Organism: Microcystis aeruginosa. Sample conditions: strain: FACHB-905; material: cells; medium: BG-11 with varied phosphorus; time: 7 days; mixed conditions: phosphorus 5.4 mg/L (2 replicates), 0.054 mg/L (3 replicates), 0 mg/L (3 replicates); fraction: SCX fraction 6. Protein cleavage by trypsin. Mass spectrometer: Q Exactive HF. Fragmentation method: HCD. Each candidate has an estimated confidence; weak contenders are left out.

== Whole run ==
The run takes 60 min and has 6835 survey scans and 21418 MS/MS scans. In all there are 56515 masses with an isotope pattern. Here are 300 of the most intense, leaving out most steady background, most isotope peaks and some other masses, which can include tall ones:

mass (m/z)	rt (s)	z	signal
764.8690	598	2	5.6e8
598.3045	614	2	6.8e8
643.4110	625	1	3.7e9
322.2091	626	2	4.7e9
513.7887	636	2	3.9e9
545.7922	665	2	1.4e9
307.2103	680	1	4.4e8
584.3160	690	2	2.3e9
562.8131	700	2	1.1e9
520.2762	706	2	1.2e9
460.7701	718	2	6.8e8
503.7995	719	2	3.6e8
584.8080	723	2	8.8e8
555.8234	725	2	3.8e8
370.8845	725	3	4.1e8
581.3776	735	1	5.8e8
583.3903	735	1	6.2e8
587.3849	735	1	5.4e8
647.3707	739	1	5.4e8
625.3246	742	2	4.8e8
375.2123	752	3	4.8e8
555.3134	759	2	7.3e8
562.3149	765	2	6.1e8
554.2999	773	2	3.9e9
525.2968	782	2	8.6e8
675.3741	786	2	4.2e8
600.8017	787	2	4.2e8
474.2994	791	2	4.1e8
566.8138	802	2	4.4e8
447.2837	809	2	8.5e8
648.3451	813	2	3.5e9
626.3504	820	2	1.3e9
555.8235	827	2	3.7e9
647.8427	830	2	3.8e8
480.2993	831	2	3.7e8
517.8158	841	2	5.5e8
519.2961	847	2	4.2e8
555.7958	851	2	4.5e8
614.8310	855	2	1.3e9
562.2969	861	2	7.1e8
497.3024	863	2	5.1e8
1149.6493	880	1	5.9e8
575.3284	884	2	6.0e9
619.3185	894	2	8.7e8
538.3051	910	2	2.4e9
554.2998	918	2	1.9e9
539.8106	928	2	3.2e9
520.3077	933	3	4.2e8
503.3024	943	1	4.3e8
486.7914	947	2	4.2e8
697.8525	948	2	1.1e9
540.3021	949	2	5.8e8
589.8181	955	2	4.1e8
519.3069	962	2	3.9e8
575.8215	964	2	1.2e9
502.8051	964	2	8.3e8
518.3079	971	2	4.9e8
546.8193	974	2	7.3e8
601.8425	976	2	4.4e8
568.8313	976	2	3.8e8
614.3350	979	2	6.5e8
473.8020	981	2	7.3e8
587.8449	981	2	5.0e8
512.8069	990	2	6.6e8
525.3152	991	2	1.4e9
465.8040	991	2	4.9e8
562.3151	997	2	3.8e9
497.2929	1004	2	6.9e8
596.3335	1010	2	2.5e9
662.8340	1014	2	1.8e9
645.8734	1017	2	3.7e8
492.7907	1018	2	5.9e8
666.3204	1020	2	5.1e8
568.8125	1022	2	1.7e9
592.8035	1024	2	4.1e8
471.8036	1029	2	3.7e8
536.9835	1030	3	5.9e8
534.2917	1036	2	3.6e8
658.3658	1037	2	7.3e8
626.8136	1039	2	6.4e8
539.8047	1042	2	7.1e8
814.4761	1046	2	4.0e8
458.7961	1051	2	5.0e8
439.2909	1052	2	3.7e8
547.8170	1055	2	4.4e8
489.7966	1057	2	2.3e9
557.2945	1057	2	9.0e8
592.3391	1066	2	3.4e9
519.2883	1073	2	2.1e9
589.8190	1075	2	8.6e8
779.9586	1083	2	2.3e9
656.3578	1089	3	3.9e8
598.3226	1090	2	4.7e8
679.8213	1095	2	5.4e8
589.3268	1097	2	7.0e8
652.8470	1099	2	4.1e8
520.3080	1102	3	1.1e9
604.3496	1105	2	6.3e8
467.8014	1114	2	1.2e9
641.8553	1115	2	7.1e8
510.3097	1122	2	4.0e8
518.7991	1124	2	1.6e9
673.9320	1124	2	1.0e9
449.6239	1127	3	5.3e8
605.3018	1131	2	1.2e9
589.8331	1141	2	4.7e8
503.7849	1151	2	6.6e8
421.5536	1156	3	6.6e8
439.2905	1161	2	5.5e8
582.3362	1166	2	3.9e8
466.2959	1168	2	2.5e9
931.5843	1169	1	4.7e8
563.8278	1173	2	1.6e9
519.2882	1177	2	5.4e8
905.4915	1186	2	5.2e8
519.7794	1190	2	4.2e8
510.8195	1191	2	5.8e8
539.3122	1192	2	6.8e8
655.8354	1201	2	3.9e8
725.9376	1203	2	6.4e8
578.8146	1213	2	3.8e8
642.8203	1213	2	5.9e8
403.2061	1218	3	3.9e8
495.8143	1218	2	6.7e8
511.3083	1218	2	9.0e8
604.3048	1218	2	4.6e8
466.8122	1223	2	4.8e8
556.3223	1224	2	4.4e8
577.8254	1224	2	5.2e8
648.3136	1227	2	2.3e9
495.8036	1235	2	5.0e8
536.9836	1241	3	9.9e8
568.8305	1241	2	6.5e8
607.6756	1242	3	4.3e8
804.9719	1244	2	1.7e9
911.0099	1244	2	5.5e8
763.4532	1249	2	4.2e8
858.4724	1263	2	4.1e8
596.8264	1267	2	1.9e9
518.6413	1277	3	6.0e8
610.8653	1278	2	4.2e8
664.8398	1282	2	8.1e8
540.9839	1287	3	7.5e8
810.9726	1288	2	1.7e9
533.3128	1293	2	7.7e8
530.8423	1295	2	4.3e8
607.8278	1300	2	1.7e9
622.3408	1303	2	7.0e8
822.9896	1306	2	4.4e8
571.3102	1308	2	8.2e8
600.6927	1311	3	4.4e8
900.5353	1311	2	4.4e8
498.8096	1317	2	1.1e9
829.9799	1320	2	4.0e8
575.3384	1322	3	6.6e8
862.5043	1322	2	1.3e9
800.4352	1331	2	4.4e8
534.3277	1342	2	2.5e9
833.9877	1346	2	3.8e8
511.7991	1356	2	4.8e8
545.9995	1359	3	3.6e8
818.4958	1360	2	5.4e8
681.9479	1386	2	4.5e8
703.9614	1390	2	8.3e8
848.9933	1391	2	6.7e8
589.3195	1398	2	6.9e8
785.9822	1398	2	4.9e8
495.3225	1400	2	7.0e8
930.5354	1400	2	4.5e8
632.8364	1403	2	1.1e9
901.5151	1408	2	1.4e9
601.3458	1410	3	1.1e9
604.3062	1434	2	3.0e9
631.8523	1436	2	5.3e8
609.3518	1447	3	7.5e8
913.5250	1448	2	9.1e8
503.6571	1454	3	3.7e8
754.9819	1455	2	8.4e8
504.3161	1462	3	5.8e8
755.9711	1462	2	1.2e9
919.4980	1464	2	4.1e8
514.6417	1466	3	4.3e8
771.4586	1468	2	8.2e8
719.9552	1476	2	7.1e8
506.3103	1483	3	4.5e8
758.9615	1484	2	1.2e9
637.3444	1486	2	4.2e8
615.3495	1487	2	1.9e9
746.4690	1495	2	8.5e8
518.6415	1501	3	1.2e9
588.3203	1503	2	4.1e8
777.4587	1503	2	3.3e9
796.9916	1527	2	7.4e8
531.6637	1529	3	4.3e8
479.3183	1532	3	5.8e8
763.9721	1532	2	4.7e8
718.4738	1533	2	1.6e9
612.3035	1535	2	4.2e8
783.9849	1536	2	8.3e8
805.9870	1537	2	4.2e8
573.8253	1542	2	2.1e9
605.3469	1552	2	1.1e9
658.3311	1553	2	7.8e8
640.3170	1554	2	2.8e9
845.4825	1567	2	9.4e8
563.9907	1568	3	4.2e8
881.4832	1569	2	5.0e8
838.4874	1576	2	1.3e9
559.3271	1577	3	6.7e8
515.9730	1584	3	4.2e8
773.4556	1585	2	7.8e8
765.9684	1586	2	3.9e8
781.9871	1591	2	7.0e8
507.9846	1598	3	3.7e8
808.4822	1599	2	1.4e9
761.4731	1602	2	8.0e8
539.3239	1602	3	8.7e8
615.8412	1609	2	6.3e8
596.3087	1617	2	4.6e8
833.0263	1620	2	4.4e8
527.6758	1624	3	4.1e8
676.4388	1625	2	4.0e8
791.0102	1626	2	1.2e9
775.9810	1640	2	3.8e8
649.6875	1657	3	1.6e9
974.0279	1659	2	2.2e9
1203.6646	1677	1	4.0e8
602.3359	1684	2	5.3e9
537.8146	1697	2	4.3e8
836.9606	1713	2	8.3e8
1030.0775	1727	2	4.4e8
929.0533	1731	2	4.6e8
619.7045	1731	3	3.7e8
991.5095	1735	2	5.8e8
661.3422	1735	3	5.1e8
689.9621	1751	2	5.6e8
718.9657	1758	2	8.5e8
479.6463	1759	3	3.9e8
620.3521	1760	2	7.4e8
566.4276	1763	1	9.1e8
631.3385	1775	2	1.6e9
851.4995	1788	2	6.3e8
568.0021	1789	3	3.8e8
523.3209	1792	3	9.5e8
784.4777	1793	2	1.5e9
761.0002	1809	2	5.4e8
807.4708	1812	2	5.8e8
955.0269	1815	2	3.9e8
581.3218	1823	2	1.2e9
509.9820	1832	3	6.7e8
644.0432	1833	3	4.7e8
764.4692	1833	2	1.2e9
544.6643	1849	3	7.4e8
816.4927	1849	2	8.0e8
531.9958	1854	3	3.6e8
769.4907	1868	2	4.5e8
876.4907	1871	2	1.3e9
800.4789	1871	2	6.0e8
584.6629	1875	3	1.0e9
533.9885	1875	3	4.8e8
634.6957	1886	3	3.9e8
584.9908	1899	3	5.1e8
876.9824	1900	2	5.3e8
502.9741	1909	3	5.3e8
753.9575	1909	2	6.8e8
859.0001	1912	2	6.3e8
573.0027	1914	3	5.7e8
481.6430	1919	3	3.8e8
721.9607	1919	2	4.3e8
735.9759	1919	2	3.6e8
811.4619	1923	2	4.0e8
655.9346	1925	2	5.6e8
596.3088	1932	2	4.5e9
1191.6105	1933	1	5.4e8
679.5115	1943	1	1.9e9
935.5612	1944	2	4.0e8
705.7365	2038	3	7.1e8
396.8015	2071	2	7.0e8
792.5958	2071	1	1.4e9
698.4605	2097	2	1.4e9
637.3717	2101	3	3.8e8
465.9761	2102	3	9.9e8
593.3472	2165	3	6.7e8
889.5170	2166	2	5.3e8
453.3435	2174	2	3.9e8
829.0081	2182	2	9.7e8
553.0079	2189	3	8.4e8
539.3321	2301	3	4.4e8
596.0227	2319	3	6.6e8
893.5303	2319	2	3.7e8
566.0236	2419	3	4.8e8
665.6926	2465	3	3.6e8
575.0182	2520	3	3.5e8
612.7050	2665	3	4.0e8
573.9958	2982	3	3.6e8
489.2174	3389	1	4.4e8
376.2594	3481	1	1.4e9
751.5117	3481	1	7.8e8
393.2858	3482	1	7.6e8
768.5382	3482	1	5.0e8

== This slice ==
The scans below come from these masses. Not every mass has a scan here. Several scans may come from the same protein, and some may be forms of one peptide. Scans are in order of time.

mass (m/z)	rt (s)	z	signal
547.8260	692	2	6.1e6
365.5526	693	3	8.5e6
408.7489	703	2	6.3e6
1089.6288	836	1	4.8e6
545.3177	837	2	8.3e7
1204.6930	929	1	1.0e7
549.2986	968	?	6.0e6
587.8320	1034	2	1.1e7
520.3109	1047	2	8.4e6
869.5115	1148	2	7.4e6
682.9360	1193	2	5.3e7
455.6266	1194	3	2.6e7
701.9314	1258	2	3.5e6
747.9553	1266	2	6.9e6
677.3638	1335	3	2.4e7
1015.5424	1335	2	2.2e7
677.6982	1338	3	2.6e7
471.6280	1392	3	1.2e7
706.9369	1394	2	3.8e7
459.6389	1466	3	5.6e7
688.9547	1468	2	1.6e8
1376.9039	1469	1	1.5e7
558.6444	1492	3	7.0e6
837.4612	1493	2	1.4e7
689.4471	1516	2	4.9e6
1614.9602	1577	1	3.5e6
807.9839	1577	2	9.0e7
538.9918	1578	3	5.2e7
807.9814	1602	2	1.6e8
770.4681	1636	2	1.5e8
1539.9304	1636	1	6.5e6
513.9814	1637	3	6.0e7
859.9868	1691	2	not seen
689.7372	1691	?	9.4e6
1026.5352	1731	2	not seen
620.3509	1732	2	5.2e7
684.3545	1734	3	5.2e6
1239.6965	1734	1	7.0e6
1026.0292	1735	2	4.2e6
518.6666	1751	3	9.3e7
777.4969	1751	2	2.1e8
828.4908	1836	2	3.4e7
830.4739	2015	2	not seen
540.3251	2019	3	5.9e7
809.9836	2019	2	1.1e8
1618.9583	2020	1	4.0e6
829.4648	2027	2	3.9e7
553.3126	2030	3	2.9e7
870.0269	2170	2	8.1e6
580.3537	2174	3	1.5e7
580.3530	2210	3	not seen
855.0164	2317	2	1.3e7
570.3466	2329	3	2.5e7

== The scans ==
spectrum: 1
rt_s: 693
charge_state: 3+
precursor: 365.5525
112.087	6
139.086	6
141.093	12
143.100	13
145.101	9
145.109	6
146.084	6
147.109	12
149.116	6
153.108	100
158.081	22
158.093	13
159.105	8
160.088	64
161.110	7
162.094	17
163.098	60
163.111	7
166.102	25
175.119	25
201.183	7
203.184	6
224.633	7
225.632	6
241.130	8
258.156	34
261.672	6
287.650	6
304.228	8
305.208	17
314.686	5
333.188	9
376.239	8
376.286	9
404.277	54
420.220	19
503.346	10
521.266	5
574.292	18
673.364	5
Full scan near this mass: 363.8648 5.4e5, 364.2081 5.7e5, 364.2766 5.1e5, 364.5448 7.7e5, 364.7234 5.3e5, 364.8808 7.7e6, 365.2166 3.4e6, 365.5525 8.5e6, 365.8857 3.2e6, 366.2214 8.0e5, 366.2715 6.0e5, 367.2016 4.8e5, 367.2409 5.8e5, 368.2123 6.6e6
ID: (+304.21)-VVATSGTR
Confidence: confident
Source protein: Carbamoyl phosphate synthase large chain (pyrA, B0JWX7)
Peak identities:
112.087: imm(R-NH3)
158.093: y1-NH3+
175.119: y1+
258.156: y2-H2O+
287.650: y6-H2O++
333.188: y3+
376.286: a1+
404.277: b1+
420.220: y4+
503.346: b2+
521.266: y5+
574.292: y6-H2O+
673.364: y7-H2O+

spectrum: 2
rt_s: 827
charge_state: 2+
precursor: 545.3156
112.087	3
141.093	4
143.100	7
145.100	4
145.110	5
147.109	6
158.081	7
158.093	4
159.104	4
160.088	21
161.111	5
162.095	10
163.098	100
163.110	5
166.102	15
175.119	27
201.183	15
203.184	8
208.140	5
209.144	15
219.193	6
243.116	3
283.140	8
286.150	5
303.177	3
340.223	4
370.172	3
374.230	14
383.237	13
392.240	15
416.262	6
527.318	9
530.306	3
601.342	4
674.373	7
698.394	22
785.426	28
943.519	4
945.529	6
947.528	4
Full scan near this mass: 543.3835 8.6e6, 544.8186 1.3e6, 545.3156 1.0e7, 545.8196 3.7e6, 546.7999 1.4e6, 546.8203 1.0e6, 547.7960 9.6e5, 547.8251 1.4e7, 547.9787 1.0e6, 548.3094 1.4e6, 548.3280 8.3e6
ID: (+304.21)-SPANIQR
Confidence: confident
Source protein: PNPLA domain-containing protein (MAE_28040, B0JJI4)
Peak identities:
112.087: imm(R-NH3)
158.093: y1-NH3+
175.119: y1+
283.140: int(PAN)
286.150: y2-NH3+
303.177: y2+
392.240: b1+
416.262: y3+
530.306: y4+
601.342: y5+
674.373: b4+
698.394: y6+

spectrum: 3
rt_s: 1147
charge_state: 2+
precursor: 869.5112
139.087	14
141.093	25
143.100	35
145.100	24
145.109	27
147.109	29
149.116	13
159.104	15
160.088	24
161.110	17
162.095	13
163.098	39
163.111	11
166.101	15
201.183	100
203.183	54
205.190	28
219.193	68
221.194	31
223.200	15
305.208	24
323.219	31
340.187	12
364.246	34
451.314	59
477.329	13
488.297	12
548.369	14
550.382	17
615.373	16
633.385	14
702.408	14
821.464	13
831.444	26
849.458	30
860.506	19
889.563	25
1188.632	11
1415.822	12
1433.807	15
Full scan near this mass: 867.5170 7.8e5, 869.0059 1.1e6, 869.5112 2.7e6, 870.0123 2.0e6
ID: (+304.21)-SLQSQ(+0.98)PLEVK(+304.21)
Confidence: leaning
Source protein: Carbamoyl phosphate synthase large chain (pyrA, B0JWX7), if the peptide is right
Peak identities:
340.187: int(Q(+0.98)PL)
364.246: a1+
451.314: y1+
477.329: a2+
550.382: y2+
615.373: b3-H2O+
633.385: b3+
702.408: b4-H2O+
821.464: a5+
831.444: b5-H2O+
849.458: b5+
860.506: parent-H2O++
889.563: y5+
1188.632: b8+

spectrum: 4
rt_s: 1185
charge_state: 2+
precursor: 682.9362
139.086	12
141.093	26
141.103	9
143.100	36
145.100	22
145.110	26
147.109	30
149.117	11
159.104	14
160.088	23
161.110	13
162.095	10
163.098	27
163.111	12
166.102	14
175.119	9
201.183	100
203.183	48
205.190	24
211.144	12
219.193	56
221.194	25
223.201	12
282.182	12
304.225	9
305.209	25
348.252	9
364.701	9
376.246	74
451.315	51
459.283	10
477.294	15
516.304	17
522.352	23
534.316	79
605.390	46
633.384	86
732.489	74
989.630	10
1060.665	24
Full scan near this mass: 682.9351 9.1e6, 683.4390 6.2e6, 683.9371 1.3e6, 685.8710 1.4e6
ID: (+304.21)-ATGVPLAK(+304.21)
Confidence: confident
Source protein: Carbamoyl phosphate synthase large chain (pyrA, B0JWX7)
Peak identities:
282.182: int(PLA)
305.209: tag ion
348.252: a1+
376.246: b1+
451.315: y1+
459.283: b2-H2O+
477.294: b2+
516.304: b3-H2O+
522.352: y2+
534.316: b3+
605.390: a4+
633.384: b4+
732.489: y4+
989.630: y7+

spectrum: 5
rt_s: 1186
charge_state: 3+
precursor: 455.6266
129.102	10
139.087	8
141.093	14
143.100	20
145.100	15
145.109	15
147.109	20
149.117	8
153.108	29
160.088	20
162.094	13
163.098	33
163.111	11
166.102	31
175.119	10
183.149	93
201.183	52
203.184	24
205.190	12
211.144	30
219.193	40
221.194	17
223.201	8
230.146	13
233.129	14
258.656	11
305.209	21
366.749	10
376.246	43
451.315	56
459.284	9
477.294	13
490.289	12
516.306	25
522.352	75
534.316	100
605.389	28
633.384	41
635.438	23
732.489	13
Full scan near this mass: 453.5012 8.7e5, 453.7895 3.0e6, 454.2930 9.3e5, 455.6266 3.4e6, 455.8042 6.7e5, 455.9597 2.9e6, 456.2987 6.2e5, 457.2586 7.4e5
Same neutral mass as scan 4, in a different charge state and at about the same time. Recurring here: scan 4's b1+, b2+, b3+, b4+, y1+, y2+ and y4+.
ID: (+304.21)-ATGVPLAK(+304.21)
Confidence: confident
Source protein: Carbamoyl phosphate synthase large chain (pyrA, B0JWX7)
Peak identities:
305.209: tag ion
366.749: y4++
376.246: b1+
451.315: y1+
459.284: b2-H2O+
477.294: b2+
516.306: b3-H2O+
522.352: y2+
534.316: b3+
605.389: a4+
633.384: b4+
635.438: y3+
732.489: y4+

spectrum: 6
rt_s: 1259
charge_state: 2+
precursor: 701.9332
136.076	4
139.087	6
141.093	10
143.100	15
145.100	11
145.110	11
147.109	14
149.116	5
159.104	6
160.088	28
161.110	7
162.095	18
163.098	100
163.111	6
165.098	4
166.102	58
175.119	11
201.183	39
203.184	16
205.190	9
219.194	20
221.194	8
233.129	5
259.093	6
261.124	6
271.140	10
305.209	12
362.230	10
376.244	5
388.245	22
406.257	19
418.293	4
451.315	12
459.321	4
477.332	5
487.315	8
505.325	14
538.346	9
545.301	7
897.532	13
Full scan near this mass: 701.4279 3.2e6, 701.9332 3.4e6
ID: (+304.21)-TVPYVSK(+304.21) selected as M+1
Confidence: tentative
Source protein: Carbamoyl phosphate synthase large chain (pyrA, B0JWX7), if the peptide is right
Peak identities:
136.076: imm(Y)
305.209: tag ion
406.257: b1+
451.315: y1+
477.332: a2+
487.315: b2-H2O+
505.325: b2+
538.346: y2+
897.532: y5+

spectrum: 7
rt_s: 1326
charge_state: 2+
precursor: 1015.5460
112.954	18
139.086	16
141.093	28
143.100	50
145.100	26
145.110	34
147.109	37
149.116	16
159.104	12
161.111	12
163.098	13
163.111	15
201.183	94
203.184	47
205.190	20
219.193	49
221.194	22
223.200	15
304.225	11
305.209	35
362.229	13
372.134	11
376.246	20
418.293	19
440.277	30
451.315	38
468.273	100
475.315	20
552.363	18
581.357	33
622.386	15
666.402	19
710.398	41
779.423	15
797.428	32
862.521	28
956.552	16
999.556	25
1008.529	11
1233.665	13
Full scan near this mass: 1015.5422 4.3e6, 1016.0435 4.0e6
ID: (+304.21)-YLESPNC(+57.02)PVNTK(+304.21)
Confidence: confident
Source protein: Carbamoyl phosphate synthase large chain (pyrA, B0JWX7)
Peak identities:
305.209: tag ion
372.134: int(PNC(+57.02))
440.277: a1+
451.315: y1+
468.273: b1+
552.363: y2+
581.357: b2+
666.402: y3+
710.398: b3+
779.423: b4-H2O+
797.428: b4+
862.521: y5+
1008.529: b6+

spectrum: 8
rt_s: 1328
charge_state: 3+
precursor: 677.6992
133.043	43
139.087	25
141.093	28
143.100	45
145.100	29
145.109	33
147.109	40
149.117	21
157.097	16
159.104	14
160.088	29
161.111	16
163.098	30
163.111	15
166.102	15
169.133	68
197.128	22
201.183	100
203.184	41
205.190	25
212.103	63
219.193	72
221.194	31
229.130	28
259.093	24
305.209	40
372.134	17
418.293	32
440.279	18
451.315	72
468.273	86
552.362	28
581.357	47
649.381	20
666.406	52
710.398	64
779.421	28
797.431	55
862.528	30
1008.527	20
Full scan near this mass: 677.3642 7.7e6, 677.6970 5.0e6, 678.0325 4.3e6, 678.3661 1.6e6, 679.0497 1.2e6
ID: (+304.21)-YLESPNC(+57.02)PVNTK(+304.21) selected as M+1
Confidence: confident
Source protein: Carbamoyl phosphate synthase large chain (pyrA, B0JWX7)
Peak identities:
133.043: imm(C(cam))
305.209: tag ion
372.134: int(PNC(+57.02))
440.279: a1+
451.315: y1+
468.273: b1+
552.362: y2+
581.357: b2+
649.381: y3-NH3+
666.406: y3+
710.398: b3+
779.421: b4-H2O+
797.431: b4+
862.528: y5+
1008.527: b6+

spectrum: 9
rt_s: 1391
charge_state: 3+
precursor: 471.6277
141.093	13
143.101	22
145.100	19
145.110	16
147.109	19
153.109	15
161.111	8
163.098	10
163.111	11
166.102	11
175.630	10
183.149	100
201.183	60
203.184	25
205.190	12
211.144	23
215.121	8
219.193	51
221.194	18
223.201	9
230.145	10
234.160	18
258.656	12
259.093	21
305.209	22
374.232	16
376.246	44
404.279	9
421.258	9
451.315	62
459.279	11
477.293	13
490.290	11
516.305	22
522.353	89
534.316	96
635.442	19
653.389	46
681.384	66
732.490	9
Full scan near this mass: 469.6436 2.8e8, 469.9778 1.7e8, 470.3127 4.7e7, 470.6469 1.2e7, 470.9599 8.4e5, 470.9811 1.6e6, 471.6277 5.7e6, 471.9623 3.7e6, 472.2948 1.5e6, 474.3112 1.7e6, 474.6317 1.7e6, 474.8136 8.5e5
ID: (+304.21)-ATGFPIAK(+304.21)
Confidence: confident
Source protein: Carbamoyl phosphate synthase large chain (pyrA, B0JWX7)
Peak identities:
183.149: int(PI-CO)
211.144: int(PI)
305.209: tag ion
376.246: b1+
451.315: y1+
459.279: b2-H2O+
477.293: b2+
516.305: b3-H2O+
522.353: y2+
534.316: b3+
635.442: y3+
653.389: a4+
681.384: b4+
732.490: y4+

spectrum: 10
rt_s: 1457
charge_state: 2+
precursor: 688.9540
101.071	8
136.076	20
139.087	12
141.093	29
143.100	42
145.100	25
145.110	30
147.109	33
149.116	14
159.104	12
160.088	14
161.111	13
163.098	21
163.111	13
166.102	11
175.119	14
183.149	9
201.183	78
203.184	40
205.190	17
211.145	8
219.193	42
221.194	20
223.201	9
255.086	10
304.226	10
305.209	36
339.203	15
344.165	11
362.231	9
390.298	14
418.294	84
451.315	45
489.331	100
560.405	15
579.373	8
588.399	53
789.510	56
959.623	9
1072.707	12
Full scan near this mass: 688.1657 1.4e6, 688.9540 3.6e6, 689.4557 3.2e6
ID: (+304.21)-LAVPLQK(+304.21)
Confidence: confident
Source protein: Carbamoyl phosphate synthase large chain (pyrA, B0JWX7)
Peak identities:
101.071: imm(Q)
305.209: tag ion
339.203: int(PLQ)
390.298: a1+
418.294: b1+
451.315: y1+
489.331: b2+
560.405: a3+
579.373: y2+
588.399: b3+
789.510: y4+

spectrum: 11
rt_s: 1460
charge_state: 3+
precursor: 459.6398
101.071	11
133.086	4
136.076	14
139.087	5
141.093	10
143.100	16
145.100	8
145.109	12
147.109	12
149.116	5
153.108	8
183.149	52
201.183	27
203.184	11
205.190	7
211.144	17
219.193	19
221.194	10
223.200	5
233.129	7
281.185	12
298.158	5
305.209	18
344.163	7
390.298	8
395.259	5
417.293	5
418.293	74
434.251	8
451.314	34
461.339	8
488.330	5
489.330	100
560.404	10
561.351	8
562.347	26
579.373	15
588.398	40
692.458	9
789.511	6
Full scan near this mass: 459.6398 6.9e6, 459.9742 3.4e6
Same neutral mass as scan 10, in a different charge state and at about the same time. Recurring here: that scan's b1+, b2+, b3+, y1+, y2+ and y4+.
ID: (+304.21)-LAVPLQK(+304.21)
Confidence: confident
Source protein: Carbamoyl phosphate synthase large chain (pyrA, B0JWX7)
Peak identities:
101.071: imm(Q)
183.149: int(PL-CO)
211.144: int(PL)
305.209: tag ion
390.298: a1+
395.259: y4++
418.293: b1+
451.314: y1+
461.339: a2+
489.330: b2+
560.404: a3+
562.347: y2-NH3+
579.373: y2+
588.398: b3+
692.458: y3+
789.511: y4+

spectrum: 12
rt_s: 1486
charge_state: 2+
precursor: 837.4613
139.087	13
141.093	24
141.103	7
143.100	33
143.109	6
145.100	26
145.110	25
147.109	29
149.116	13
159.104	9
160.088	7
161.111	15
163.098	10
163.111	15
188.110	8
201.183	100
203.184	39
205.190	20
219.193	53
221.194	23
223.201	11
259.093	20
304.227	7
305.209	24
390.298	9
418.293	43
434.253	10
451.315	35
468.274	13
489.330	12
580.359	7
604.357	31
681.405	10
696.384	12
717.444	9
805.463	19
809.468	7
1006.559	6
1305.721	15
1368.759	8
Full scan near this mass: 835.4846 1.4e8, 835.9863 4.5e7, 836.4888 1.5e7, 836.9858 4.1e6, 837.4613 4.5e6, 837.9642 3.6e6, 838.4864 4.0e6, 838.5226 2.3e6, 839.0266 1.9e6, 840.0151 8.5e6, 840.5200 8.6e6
ID: (+304.21)-LADLM(+15.99)ETEK(+304.21)
Confidence: confident
Source protein: Carbamoyl phosphate synthase large chain (pyrA, B0JWX7)
Peak identities:
305.209: tag ion
390.298: a1+
418.293: b1+
451.315: y1+
489.330: b2+
580.359: y2+
604.357: b3+
681.405: y3+
717.444: b4+
805.463: parent-CH4SO++

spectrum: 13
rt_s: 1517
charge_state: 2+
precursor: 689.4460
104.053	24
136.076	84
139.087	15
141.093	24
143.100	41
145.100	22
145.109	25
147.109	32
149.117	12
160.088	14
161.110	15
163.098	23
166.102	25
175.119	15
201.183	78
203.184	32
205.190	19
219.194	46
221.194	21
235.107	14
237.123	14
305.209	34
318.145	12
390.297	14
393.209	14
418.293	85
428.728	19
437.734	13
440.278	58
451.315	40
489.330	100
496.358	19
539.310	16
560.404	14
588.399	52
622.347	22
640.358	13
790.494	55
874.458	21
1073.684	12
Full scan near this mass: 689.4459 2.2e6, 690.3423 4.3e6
Compared with scan 11, this peptide measures about 0.98 Da heavier. Shared peaks include that scan's b1+, b2+, b3+ and y1+. Shifted by that mass: that scan's y4+ to 790.494.
ID: (+304.21)-LAVPLQ(+0.98)K(+304.21)
Confidence: fairly confident
Source protein: Carbamoyl phosphate synthase large chain (pyrA, B0JWX7)
Peak identities:
305.209: tag ion
390.297: a1+
418.293: b1+
451.315: y1+
489.330: b2+
560.404: a3+
588.399: b3+
790.494: y4+

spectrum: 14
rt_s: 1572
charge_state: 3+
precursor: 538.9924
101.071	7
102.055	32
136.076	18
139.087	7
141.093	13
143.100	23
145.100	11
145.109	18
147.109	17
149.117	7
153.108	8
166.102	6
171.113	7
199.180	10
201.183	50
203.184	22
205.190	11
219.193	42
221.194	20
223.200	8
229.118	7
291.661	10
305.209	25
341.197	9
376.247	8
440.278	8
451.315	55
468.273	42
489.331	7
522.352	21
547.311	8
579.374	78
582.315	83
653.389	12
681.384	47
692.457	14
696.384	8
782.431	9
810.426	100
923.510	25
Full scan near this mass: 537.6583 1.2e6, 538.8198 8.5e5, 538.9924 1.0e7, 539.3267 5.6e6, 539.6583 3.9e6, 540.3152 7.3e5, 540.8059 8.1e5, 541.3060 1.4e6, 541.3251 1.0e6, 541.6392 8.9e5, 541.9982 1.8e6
ID: (+304.21)-YNVELIGAK(+304.21)
Confidence: confident
Source protein: Carbamoyl phosphate synthase large chain (pyrA, B0JWX7)
Peak identities:
102.055: imm(E)
136.076: imm(Y)
171.113: int(IG)
229.118: int(VE)
305.209: tag ion
440.278: a1+
451.315: y1+
468.273: b1+
522.352: y2+
579.374: y3+
582.315: b2+
653.389: a3+
681.384: b3+
692.457: y4+
782.431: a4+
810.426: b4+
923.510: b5+

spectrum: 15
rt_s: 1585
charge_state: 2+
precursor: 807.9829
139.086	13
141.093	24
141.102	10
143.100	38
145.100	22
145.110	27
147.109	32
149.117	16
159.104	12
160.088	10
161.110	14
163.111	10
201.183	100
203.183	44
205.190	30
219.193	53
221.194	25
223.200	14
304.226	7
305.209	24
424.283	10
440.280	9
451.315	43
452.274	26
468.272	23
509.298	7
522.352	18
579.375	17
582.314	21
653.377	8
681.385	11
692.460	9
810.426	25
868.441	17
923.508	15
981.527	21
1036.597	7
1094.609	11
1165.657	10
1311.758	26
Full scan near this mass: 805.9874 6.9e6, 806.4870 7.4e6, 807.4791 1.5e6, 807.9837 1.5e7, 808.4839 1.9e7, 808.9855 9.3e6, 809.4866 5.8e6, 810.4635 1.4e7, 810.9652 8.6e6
Same neutral mass as scan 14, at another charge and at about the same time. Recurring here: that scan's b2+, b3+, b4+, b5+, y1+, y2+, y3+ and y4+.
ID: (+304.21)-YNVELIGAK(+304.21)
Confidence: confident
Source protein: Carbamoyl phosphate synthase large chain (pyrA, B0JWX7)
Peak identities:
305.209: tag ion
440.280: a1+
451.315: y1+
468.272: b1+
522.352: y2+
579.375: y3+
582.314: b2+
681.385: b3+
692.460: y4+
810.426: b4+
923.508: b5+
1036.597: b6+

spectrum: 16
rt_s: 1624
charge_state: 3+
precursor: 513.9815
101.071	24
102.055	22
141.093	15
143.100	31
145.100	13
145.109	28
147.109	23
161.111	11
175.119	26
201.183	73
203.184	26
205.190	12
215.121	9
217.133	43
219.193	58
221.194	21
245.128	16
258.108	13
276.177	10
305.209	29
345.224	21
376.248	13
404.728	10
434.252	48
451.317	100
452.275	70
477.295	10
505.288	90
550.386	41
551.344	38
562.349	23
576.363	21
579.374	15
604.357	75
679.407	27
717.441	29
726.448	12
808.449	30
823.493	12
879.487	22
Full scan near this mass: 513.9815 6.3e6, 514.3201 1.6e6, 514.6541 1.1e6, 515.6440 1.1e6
ID: (+304.21)-EAVLPFQK(+304.21)
Confidence: confident
Source protein: Carbamoyl phosphate synthase large chain (pyrA, B0JWX7)
Peak identities:
101.071: imm(Q)
102.055: imm(E)
305.209: tag ion
434.252: b1+
451.317: y1+
477.295: a2+
505.288: b2+
562.349: y2-NH3+
576.363: a3+
579.374: y2+
604.357: b3+
717.441: b4+
726.448: y3+
823.493: y4+

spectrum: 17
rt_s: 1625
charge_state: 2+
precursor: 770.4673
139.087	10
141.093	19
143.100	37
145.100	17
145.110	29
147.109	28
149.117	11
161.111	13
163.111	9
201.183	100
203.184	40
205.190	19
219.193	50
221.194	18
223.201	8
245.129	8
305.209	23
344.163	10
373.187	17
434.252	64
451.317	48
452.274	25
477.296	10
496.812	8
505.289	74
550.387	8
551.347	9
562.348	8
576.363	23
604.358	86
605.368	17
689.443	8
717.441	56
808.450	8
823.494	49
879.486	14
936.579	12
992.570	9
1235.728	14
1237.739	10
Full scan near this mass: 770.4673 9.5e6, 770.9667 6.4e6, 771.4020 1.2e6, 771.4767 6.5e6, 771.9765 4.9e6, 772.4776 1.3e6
The same neutral mass as scan 16, in a different charge state and at about the same time. The peaks in common include scan 16's b1+, b2+, b3+, b4+, y1+ and y4+.
ID: (+304.21)-EAVLPFQK(+304.21)
Confidence: confident
Source protein: Carbamoyl phosphate synthase large chain (pyrA, B0JWX7)
Peak identities:
245.129: int(PF)
305.209: tag ion
373.187: int(PFQ)
434.252: b1+
451.317: y1+
477.296: a2+
505.289: b2+
562.348: y2-NH3+
576.363: a3+
604.358: b3+
689.443: a4+
717.441: b4+
823.494: y4+
936.579: y5+

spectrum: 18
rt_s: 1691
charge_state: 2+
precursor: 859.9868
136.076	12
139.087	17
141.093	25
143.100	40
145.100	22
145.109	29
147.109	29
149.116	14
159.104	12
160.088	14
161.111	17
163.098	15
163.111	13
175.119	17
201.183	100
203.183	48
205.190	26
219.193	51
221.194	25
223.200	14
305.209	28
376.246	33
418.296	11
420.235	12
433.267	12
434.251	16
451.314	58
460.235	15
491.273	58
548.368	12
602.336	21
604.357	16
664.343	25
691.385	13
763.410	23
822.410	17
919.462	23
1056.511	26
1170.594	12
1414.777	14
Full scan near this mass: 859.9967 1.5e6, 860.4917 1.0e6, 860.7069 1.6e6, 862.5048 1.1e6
ID: (+304.21)-ADLSYSDLVK(+304.21)
Confidence: fairly confident
Source protein: Low-complexity protein (MAE_17700, B0JWB2)
Peak identities:
136.076: imm(Y)
305.209: tag ion
376.246: b1+
433.267: y5++
451.314: y1+
491.273: b2+
604.357: b3+
691.385: b4+
1056.511: b7+

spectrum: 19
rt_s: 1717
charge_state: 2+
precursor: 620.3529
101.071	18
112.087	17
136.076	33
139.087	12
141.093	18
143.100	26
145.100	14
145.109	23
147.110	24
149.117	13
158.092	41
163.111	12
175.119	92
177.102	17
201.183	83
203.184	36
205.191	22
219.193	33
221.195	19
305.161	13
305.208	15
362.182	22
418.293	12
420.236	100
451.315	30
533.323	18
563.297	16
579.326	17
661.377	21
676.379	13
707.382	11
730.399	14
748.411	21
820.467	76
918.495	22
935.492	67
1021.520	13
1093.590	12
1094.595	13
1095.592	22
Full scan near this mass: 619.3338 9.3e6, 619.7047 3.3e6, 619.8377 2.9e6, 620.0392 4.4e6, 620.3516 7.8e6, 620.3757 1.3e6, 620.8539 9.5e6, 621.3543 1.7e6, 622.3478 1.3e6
ID: (+304.21)-DLQSLGFR
Confidence: confident
Source protein: Carbamoyl phosphate synthase large chain (pyrA, B0JWX7)
Peak identities:
101.071: imm(Q)
112.087: imm(R-NH3)
158.092: y1-NH3+
175.119: y1+
305.161: y2-NH3+
362.182: y3-NH3+
420.236: b1+
533.323: b2+
579.326: y5+
661.377: b3+
707.382: y6+
730.399: b4-H2O+
748.411: b4+
820.467: y7+

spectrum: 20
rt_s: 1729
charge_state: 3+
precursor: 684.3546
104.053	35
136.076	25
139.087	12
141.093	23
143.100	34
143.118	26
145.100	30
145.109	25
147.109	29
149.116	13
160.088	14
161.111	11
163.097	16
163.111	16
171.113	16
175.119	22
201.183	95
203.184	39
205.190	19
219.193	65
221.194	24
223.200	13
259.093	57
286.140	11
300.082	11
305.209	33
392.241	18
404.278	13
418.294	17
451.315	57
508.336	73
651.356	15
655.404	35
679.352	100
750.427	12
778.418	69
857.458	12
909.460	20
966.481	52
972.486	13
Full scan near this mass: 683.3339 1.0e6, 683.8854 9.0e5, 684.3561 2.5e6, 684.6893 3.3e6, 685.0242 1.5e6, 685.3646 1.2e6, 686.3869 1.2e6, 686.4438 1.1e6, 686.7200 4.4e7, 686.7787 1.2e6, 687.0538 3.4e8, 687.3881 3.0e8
ID: (+304.21)-STGEVMGIDSDFGK(+304.21)
Confidence: confident
Source protein: Carbamoyl phosphate synthase large chain (pyrA, B0JWX7)
Peak identities:
104.053: imm(M)
286.140: int(GEV)
305.209: tag ion
392.241: b1+
451.315: y1+
508.336: y2+
651.356: a4+
655.404: y3+
679.352: b4+
750.427: a5+
778.418: b5+
857.458: y5+
909.460: b6+
966.481: b7+
972.486: y6+

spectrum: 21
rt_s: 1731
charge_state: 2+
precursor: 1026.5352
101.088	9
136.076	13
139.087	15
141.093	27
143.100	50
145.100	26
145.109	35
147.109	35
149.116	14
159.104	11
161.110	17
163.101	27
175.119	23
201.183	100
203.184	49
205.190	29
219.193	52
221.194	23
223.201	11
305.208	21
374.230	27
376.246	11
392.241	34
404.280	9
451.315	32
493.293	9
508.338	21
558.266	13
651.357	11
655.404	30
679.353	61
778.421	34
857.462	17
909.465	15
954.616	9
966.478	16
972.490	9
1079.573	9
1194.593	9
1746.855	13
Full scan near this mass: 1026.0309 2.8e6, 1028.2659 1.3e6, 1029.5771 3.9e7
ID: (+304.21)-STGEVMGIDSDFGK(+304.21) selected as M+1
Confidence: confident
Source protein: Carbamoyl phosphate synthase large chain (pyrA, B0JWX7)
Peak identities:
392.241: b1+
451.315: y1+
493.293: b2+
508.338: y2+
651.357: a4+
655.404: y3+
679.353: b4+
778.421: b5+
857.462: y5+
909.465: b6+
966.478: b7+
972.490: y6+
1079.573: b8+
1194.593: b9+

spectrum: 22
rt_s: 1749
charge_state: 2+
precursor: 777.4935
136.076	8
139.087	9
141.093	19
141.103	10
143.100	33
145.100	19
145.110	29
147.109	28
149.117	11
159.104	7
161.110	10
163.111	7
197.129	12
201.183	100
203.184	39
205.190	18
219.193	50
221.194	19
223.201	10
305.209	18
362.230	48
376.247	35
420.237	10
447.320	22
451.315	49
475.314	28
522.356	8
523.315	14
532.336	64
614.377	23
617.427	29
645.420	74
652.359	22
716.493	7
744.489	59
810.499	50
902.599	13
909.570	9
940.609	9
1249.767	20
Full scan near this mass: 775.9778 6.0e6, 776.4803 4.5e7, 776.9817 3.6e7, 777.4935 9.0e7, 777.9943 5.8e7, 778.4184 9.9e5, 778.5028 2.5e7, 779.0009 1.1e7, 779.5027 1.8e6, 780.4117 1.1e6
ID: (+304.21)-GLGIVPVYK(+304.21)
Confidence: confident
Source protein: Carbamoyl phosphate synthase large chain (pyrA, B0JWX7)
Peak identities:
136.076: imm(Y)
197.129: int(VP)
305.209: tag ion
362.230: b1+
447.320: a2+
451.315: y1+
475.314: b2+
532.336: b3+
614.377: y2+
617.427: a4+
645.420: b4+
716.493: a5+
744.489: b5+
810.499: y4+
909.570: y5+
940.609: b7+

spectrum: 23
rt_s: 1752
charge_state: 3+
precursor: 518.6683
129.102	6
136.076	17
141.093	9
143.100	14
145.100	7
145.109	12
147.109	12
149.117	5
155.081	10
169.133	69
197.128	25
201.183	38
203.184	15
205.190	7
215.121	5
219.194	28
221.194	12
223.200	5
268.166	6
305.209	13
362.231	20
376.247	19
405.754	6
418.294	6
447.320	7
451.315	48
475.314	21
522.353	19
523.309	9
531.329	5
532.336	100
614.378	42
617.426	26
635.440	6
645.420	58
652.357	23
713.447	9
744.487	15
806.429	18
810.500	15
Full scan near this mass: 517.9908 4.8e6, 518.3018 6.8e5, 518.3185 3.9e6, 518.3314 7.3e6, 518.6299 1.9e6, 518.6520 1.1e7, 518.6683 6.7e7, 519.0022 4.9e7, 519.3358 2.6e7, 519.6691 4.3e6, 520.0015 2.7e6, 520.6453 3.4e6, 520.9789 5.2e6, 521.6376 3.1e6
Same neutral mass as scan 22, in a different charge state and at about the same time. Shared peaks include scan 22's b1+, b2+, b3+, b4+, b5+, y1+, y2+ and y4+.
ID: (+304.21)-GLGIVPVYK(+304.21)
Confidence: confident
Source protein: Carbamoyl phosphate synthase large chain (pyrA, B0JWX7)
Peak identities:
136.076: imm(Y)
169.133: int(VP-CO)
197.128: int(VP)
305.209: tag ion
362.231: b1+
405.754: y4++
447.320: a2+
451.315: y1+
475.314: b2+
532.336: b3+
614.378: y2+
617.426: a4+
645.420: b4+
713.447: y3+
744.487: b5+
810.500: y4+

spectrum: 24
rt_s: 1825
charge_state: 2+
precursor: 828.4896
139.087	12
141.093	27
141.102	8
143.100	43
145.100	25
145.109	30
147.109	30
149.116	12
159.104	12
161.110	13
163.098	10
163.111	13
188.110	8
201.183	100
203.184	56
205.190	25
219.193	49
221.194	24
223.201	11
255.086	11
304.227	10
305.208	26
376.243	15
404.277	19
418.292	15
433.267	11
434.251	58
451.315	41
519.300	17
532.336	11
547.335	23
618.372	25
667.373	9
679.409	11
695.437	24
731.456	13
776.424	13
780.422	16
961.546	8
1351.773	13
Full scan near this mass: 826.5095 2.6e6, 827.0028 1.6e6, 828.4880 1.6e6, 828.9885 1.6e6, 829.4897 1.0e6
ID: (+304.21)-EIALTEPFK(+304.21)
Confidence: confident
Source protein: PNPLA domain-containing protein (MAE_28040, B0JJI4)
Peak identities:
305.208: tag ion
434.251: b1+
451.315: y1+
547.335: b2+
618.372: b3+
695.437: y3+
731.456: b4+
961.546: b6+

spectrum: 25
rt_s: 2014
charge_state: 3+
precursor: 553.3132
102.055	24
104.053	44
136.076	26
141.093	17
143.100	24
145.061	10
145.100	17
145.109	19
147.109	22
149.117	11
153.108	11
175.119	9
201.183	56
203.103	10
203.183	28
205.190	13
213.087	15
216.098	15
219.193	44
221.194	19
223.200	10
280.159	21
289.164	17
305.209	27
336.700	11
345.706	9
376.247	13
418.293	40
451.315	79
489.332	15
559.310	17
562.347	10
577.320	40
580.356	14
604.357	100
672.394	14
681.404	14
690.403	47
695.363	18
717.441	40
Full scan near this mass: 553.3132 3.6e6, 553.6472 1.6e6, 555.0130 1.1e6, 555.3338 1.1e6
Against scan 12, this peptide measures about 15.99 Da lighter. Shared peaks include that scan's b1+, b2+, b3+, b4+, y1+, y2+ and y3+.
ID: (+304.21)-LADLMETEK(+304.21)
Confidence: confident
Source protein: Carbamoyl phosphate synthase large chain (pyrA, B0JWX7)
Peak identities:
102.055: imm(E)
104.053: imm(M)
305.209: tag ion
418.293: b1+
451.315: y1+
489.332: b2+
562.347: y2-H2O+
580.356: y2+
604.357: b3+
681.404: y3+
717.441: b4+

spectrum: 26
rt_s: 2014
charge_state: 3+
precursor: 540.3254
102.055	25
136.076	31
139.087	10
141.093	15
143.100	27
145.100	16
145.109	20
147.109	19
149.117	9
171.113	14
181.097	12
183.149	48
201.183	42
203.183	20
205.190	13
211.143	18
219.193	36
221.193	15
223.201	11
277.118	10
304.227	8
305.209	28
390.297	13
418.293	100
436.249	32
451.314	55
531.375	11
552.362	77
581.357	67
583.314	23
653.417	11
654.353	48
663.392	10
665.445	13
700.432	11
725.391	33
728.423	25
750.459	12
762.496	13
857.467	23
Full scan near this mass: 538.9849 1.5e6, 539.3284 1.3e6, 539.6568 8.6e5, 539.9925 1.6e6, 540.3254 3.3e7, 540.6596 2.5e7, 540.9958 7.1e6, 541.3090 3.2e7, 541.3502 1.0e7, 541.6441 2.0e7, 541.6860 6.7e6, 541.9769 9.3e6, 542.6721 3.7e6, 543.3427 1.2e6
ID: (+304.21)-LYFEPLTK(+304.21)
Confidence: confident
Source protein: Carbamoyl phosphate synthase large chain (pyrA, B0JWX7)
Peak identities:
102.055: imm(E)
136.076: imm(Y)
183.149: int(PL-CO)
211.143: int(PL)
277.118: int(FE)
305.209: tag ion
390.297: a1+
418.293: b1+
451.314: y1+
552.362: y2+
581.357: b2+
665.445: y3+
700.432: a3+
728.423: b3+
762.496: y4+
857.467: b4+

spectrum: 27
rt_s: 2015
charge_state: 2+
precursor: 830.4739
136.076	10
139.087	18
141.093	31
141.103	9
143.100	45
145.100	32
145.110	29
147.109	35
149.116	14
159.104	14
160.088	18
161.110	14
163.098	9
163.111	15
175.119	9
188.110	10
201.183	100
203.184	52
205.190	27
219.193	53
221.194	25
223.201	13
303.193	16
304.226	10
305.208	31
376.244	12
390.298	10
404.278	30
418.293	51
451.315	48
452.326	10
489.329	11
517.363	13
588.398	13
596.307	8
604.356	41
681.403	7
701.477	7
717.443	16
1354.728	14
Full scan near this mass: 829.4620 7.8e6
ID: (+304.21)-LADLMETEK(+304.21) selected as M+2
Confidence: confident
Source protein: Carbamoyl phosphate synthase large chain (pyrA, B0JWX7)
Peak identities:
305.208: tag ion
390.298: a1+
418.293: b1+
451.315: y1+
489.329: b2+
604.356: b3+
681.403: y3+
717.443: b4+

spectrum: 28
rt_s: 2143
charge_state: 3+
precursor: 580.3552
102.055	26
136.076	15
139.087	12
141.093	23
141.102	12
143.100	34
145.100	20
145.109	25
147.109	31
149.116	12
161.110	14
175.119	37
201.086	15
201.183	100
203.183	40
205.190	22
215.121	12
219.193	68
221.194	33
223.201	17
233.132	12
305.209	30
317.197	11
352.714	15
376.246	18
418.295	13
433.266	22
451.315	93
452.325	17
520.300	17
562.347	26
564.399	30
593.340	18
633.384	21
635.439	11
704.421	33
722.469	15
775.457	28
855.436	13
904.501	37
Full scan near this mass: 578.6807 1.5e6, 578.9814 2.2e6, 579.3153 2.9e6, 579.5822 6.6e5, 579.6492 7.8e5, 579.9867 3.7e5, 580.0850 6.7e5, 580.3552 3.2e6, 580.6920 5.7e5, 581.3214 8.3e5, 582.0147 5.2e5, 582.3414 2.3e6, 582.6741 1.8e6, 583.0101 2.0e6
ID: (+304.21)-QSLAAEISALK(+304.21)
Confidence: confident
Source protein: Uncharacterized protein (MAE_04710, B0JNC9)
Peak identities:
102.055: imm(E)
305.209: tag ion
433.266: b1+
451.315: y1+
520.300: b2+
564.399: y2+
633.384: b3+
635.439: y3+
704.421: b4+
722.469: y4+
775.457: b5+
904.501: b6+

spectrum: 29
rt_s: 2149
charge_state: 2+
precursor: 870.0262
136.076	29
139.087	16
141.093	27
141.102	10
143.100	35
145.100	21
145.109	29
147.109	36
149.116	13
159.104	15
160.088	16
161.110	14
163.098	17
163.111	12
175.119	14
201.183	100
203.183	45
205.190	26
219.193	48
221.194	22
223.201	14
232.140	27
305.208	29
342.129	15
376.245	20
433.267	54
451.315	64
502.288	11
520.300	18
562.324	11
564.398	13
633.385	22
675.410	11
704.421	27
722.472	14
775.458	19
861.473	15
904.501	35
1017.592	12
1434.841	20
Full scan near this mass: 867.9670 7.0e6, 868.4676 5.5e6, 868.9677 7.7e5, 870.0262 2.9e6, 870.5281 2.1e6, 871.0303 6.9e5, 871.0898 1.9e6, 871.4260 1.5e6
Same neutral mass as scan 28, at another charge and at about the same time. Shared peaks include that scan's b2+, b3+, b4+, b5+, b6+, y1+, y2+ and y4+.
ID: (+304.21)-QSLAAEISALK(+304.21)
Confidence: confident
Source protein: Uncharacterized protein (MAE_04710, B0JNC9)
Peak identities:
305.208: tag ion
433.267: b1+
451.315: y1+
502.288: b2-H2O+
520.300: b2+
564.398: y2+
633.385: b3+
704.421: b4+
722.472: y4+
775.458: b5+
904.501: b6+
1017.592: b7+

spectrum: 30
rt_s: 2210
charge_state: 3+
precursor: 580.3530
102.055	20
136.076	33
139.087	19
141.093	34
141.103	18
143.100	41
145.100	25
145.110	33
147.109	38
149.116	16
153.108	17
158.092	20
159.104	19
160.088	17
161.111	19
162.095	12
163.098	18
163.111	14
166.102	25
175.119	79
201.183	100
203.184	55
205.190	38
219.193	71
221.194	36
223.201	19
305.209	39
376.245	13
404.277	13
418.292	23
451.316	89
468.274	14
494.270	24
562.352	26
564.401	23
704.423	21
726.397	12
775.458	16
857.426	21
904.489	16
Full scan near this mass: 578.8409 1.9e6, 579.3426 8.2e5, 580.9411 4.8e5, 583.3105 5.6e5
The same neutral mass as scan 29, in a different charge state. The peaks in common include scan 29's b4+, b5+, y1+ and y2+.
ID: (+304.21)-QSLAAEISALK(+304.21)
Confidence: fairly confident
Source protein: Uncharacterized protein (MAE_04710, B0JNC9)
Peak identities:
102.055: imm(E)
305.209: tag ion
451.316: y1+
564.401: y2+
704.423: b4+
775.458: b5+

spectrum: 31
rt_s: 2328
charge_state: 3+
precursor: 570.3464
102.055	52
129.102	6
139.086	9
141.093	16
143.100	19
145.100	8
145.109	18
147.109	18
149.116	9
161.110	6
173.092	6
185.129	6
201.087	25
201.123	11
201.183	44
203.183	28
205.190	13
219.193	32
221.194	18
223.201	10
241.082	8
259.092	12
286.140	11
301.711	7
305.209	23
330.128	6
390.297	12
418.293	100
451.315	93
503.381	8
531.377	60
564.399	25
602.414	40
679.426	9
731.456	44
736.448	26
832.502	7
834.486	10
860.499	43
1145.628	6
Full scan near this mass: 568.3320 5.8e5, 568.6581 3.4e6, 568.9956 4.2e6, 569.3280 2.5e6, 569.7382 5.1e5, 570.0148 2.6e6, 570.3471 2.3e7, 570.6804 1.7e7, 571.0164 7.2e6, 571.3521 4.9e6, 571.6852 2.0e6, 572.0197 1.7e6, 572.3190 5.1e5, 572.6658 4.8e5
ID: (+304.21)-LIAEELGDIK(+304.21)
Confidence: confident
Source protein: Uncharacterized protein (MAE_04710, B0JNC9)
Peak identities:
102.055: imm(E)
173.092: int(AE-CO)
185.129: int(IA)
201.087: int(AE)
241.082: int(EE-H2O)
259.092: int(EE)
286.140: int(LGD)
305.209: tag ion
330.128: int(AEE)
390.297: a1+
418.293: b1+
451.315: y1+
503.381: a2+
531.377: b2+
564.399: y2+
602.414: b3+
679.426: y3+
731.456: b4+
736.448: y4+
832.502: y5-NH3+
860.499: b5+
1145.628: b8+

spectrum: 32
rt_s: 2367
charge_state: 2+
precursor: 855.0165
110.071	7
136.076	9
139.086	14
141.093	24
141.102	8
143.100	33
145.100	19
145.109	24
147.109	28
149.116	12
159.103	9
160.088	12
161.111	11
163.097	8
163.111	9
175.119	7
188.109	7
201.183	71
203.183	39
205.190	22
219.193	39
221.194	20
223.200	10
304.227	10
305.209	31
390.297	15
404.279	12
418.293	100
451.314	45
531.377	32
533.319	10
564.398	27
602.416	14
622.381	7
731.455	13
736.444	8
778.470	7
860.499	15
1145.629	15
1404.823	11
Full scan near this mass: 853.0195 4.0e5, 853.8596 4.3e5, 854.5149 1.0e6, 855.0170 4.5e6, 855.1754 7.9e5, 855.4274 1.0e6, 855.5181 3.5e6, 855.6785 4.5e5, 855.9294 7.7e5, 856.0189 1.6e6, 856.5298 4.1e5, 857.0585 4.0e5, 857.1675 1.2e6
Same neutral mass as scan 31, in a different charge state. Shared peaks include that scan's b2+, b3+, b4+, b5+, b8+, y1+, y2+ and y4+.
ID: (+304.21)-LIAEELGDIK(+304.21)
Confidence: confident
Source protein: Uncharacterized protein (MAE_04710, B0JNC9)
Peak identities:
305.209: tag ion
390.297: a1+
418.293: b1+
451.314: y1+
531.377: b2+
564.398: y2+
602.416: b3+
731.455: b4+
736.444: y4+
860.499: b5+
1145.629: b8+

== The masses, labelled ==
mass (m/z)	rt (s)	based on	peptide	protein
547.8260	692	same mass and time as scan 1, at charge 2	(+304.21)-VVATSGTR	pyrA
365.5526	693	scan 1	(+304.21)-VVATSGTR	pyrA
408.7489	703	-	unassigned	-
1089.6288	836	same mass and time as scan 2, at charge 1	(+304.21)-SPANIQR	PNPLA domain-containing protein (B0JJI4)
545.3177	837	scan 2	(+304.21)-SPANIQR	PNPLA domain-containing protein (B0JJI4)
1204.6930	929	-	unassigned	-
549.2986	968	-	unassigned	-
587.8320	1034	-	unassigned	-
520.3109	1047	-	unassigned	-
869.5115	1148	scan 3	(+304.21)-SLQSQ(+0.98)PLEVK(+304.21) (uncertain)	pyrA, if the peptide is right
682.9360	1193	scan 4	(+304.21)-ATGVPLAK(+304.21)	pyrA
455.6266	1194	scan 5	(+304.21)-ATGVPLAK(+304.21)	pyrA
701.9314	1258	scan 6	(+304.21)-TVPYVSK(+304.21) selected as M+1 (uncertain)	pyrA, if the peptide is right
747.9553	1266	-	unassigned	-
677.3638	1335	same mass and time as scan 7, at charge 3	(+304.21)-YLESPNC(+57.02)PVNTK(+304.21)	pyrA
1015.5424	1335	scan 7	(+304.21)-YLESPNC(+57.02)PVNTK(+304.21)	pyrA
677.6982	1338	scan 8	(+304.21)-YLESPNC(+57.02)PVNTK(+304.21) selected as M+1	pyrA
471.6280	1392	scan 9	(+304.21)-ATGFPIAK(+304.21)	pyrA
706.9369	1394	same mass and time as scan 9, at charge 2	(+304.21)-ATGFPIAK(+304.21)	pyrA
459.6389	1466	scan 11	(+304.21)-LAVPLQK(+304.21)	pyrA
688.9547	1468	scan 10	(+304.21)-LAVPLQK(+304.21)	pyrA
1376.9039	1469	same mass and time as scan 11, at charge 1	(+304.21)-LAVPLQK(+304.21)	pyrA
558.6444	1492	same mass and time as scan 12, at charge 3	(+304.21)-LADLM(+15.99)ETEK(+304.21)	pyrA
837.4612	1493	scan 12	(+304.21)-LADLM(+15.99)ETEK(+304.21)	pyrA
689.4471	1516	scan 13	(+304.21)-LAVPLQ(+0.98)K(+304.21)	pyrA
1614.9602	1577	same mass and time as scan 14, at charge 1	(+304.21)-YNVELIGAK(+304.21)	pyrA
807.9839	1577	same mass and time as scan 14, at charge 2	(+304.21)-YNVELIGAK(+304.21)	pyrA
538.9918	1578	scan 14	(+304.21)-YNVELIGAK(+304.21)	pyrA
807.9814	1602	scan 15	(+304.21)-YNVELIGAK(+304.21)	pyrA
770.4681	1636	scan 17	(+304.21)-EAVLPFQK(+304.21)	pyrA
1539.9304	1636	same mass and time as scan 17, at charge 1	(+304.21)-EAVLPFQK(+304.21)	pyrA
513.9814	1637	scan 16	(+304.21)-EAVLPFQK(+304.21)	pyrA
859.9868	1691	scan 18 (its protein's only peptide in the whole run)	(+304.21)-ADLSYSDLVK(+304.21)	Low-complexity protein (B0JWB2) (rests on one peptide)
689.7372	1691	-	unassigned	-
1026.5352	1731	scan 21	(+304.21)-STGEVMGIDSDFGK(+304.21) selected as M+1	pyrA
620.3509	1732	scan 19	(+304.21)-DLQSLGFR	pyrA
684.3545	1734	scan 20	(+304.21)-STGEVMGIDSDFGK(+304.21)	pyrA
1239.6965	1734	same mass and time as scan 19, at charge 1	(+304.21)-DLQSLGFR	pyrA
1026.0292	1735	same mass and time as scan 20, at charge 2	(+304.21)-STGEVMGIDSDFGK(+304.21)	pyrA
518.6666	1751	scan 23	(+304.21)-GLGIVPVYK(+304.21)	pyrA
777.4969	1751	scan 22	(+304.21)-GLGIVPVYK(+304.21)	pyrA
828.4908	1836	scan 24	(+304.21)-EIALTEPFK(+304.21)	PNPLA domain-containing protein (B0JJI4)
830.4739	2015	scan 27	(+304.21)-LADLMETEK(+304.21) selected as M+2	pyrA
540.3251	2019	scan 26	(+304.21)-LYFEPLTK(+304.21)	pyrA
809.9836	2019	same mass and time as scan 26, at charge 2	(+304.21)-LYFEPLTK(+304.21)	pyrA
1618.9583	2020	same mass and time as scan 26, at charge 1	(+304.21)-LYFEPLTK(+304.21)	pyrA
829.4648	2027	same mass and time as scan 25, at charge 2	(+304.21)-LADLMETEK(+304.21)	pyrA
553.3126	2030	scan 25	(+304.21)-LADLMETEK(+304.21)	pyrA
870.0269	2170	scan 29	(+304.21)-QSLAAEISALK(+304.21)	Uncharacterized protein (B0JNC9)
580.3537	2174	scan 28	(+304.21)-QSLAAEISALK(+304.21)	Uncharacterized protein (B0JNC9)
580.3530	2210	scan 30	(+304.21)-QSLAAEISALK(+304.21)	Uncharacterized protein (B0JNC9)
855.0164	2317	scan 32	(+304.21)-LIAEELGDIK(+304.21)	Uncharacterized protein (B0JNC9)
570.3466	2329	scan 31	(+304.21)-LIAEELGDIK(+304.21)	Uncharacterized protein (B0JNC9)

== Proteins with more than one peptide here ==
- Scans 1, 4, 5, 7, 8, 9, 10, 11, 12, 13, 14, 15, 16, 17, 19, 20, 21, 22, 23, 25, 26 and 27: 12 peptides of Carbamoyl phosphate synthase large chain (pyrA, B0JWX7). These scans cover residues 111-119, 315-322, 465-473, 518-526, 615-622, 649-667, 864-871, 900-907, 921-934 and 971-986 of its 1081 residues. Scans 3 and 6 may belong here too.
- Scans 2 and 24: 2 peptides of PNPLA domain-containing protein (MAE_28040, B0JJI4). These scans cover residues 291-299 and 336-342 of its 365 residues.
- Scans 28, 29, 30, 31 and 32: 2 peptides of Uncharacterized protein (MAE_04710, B0JNC9). These scans cover residues 71-81 and 87-96 of its 426 residues.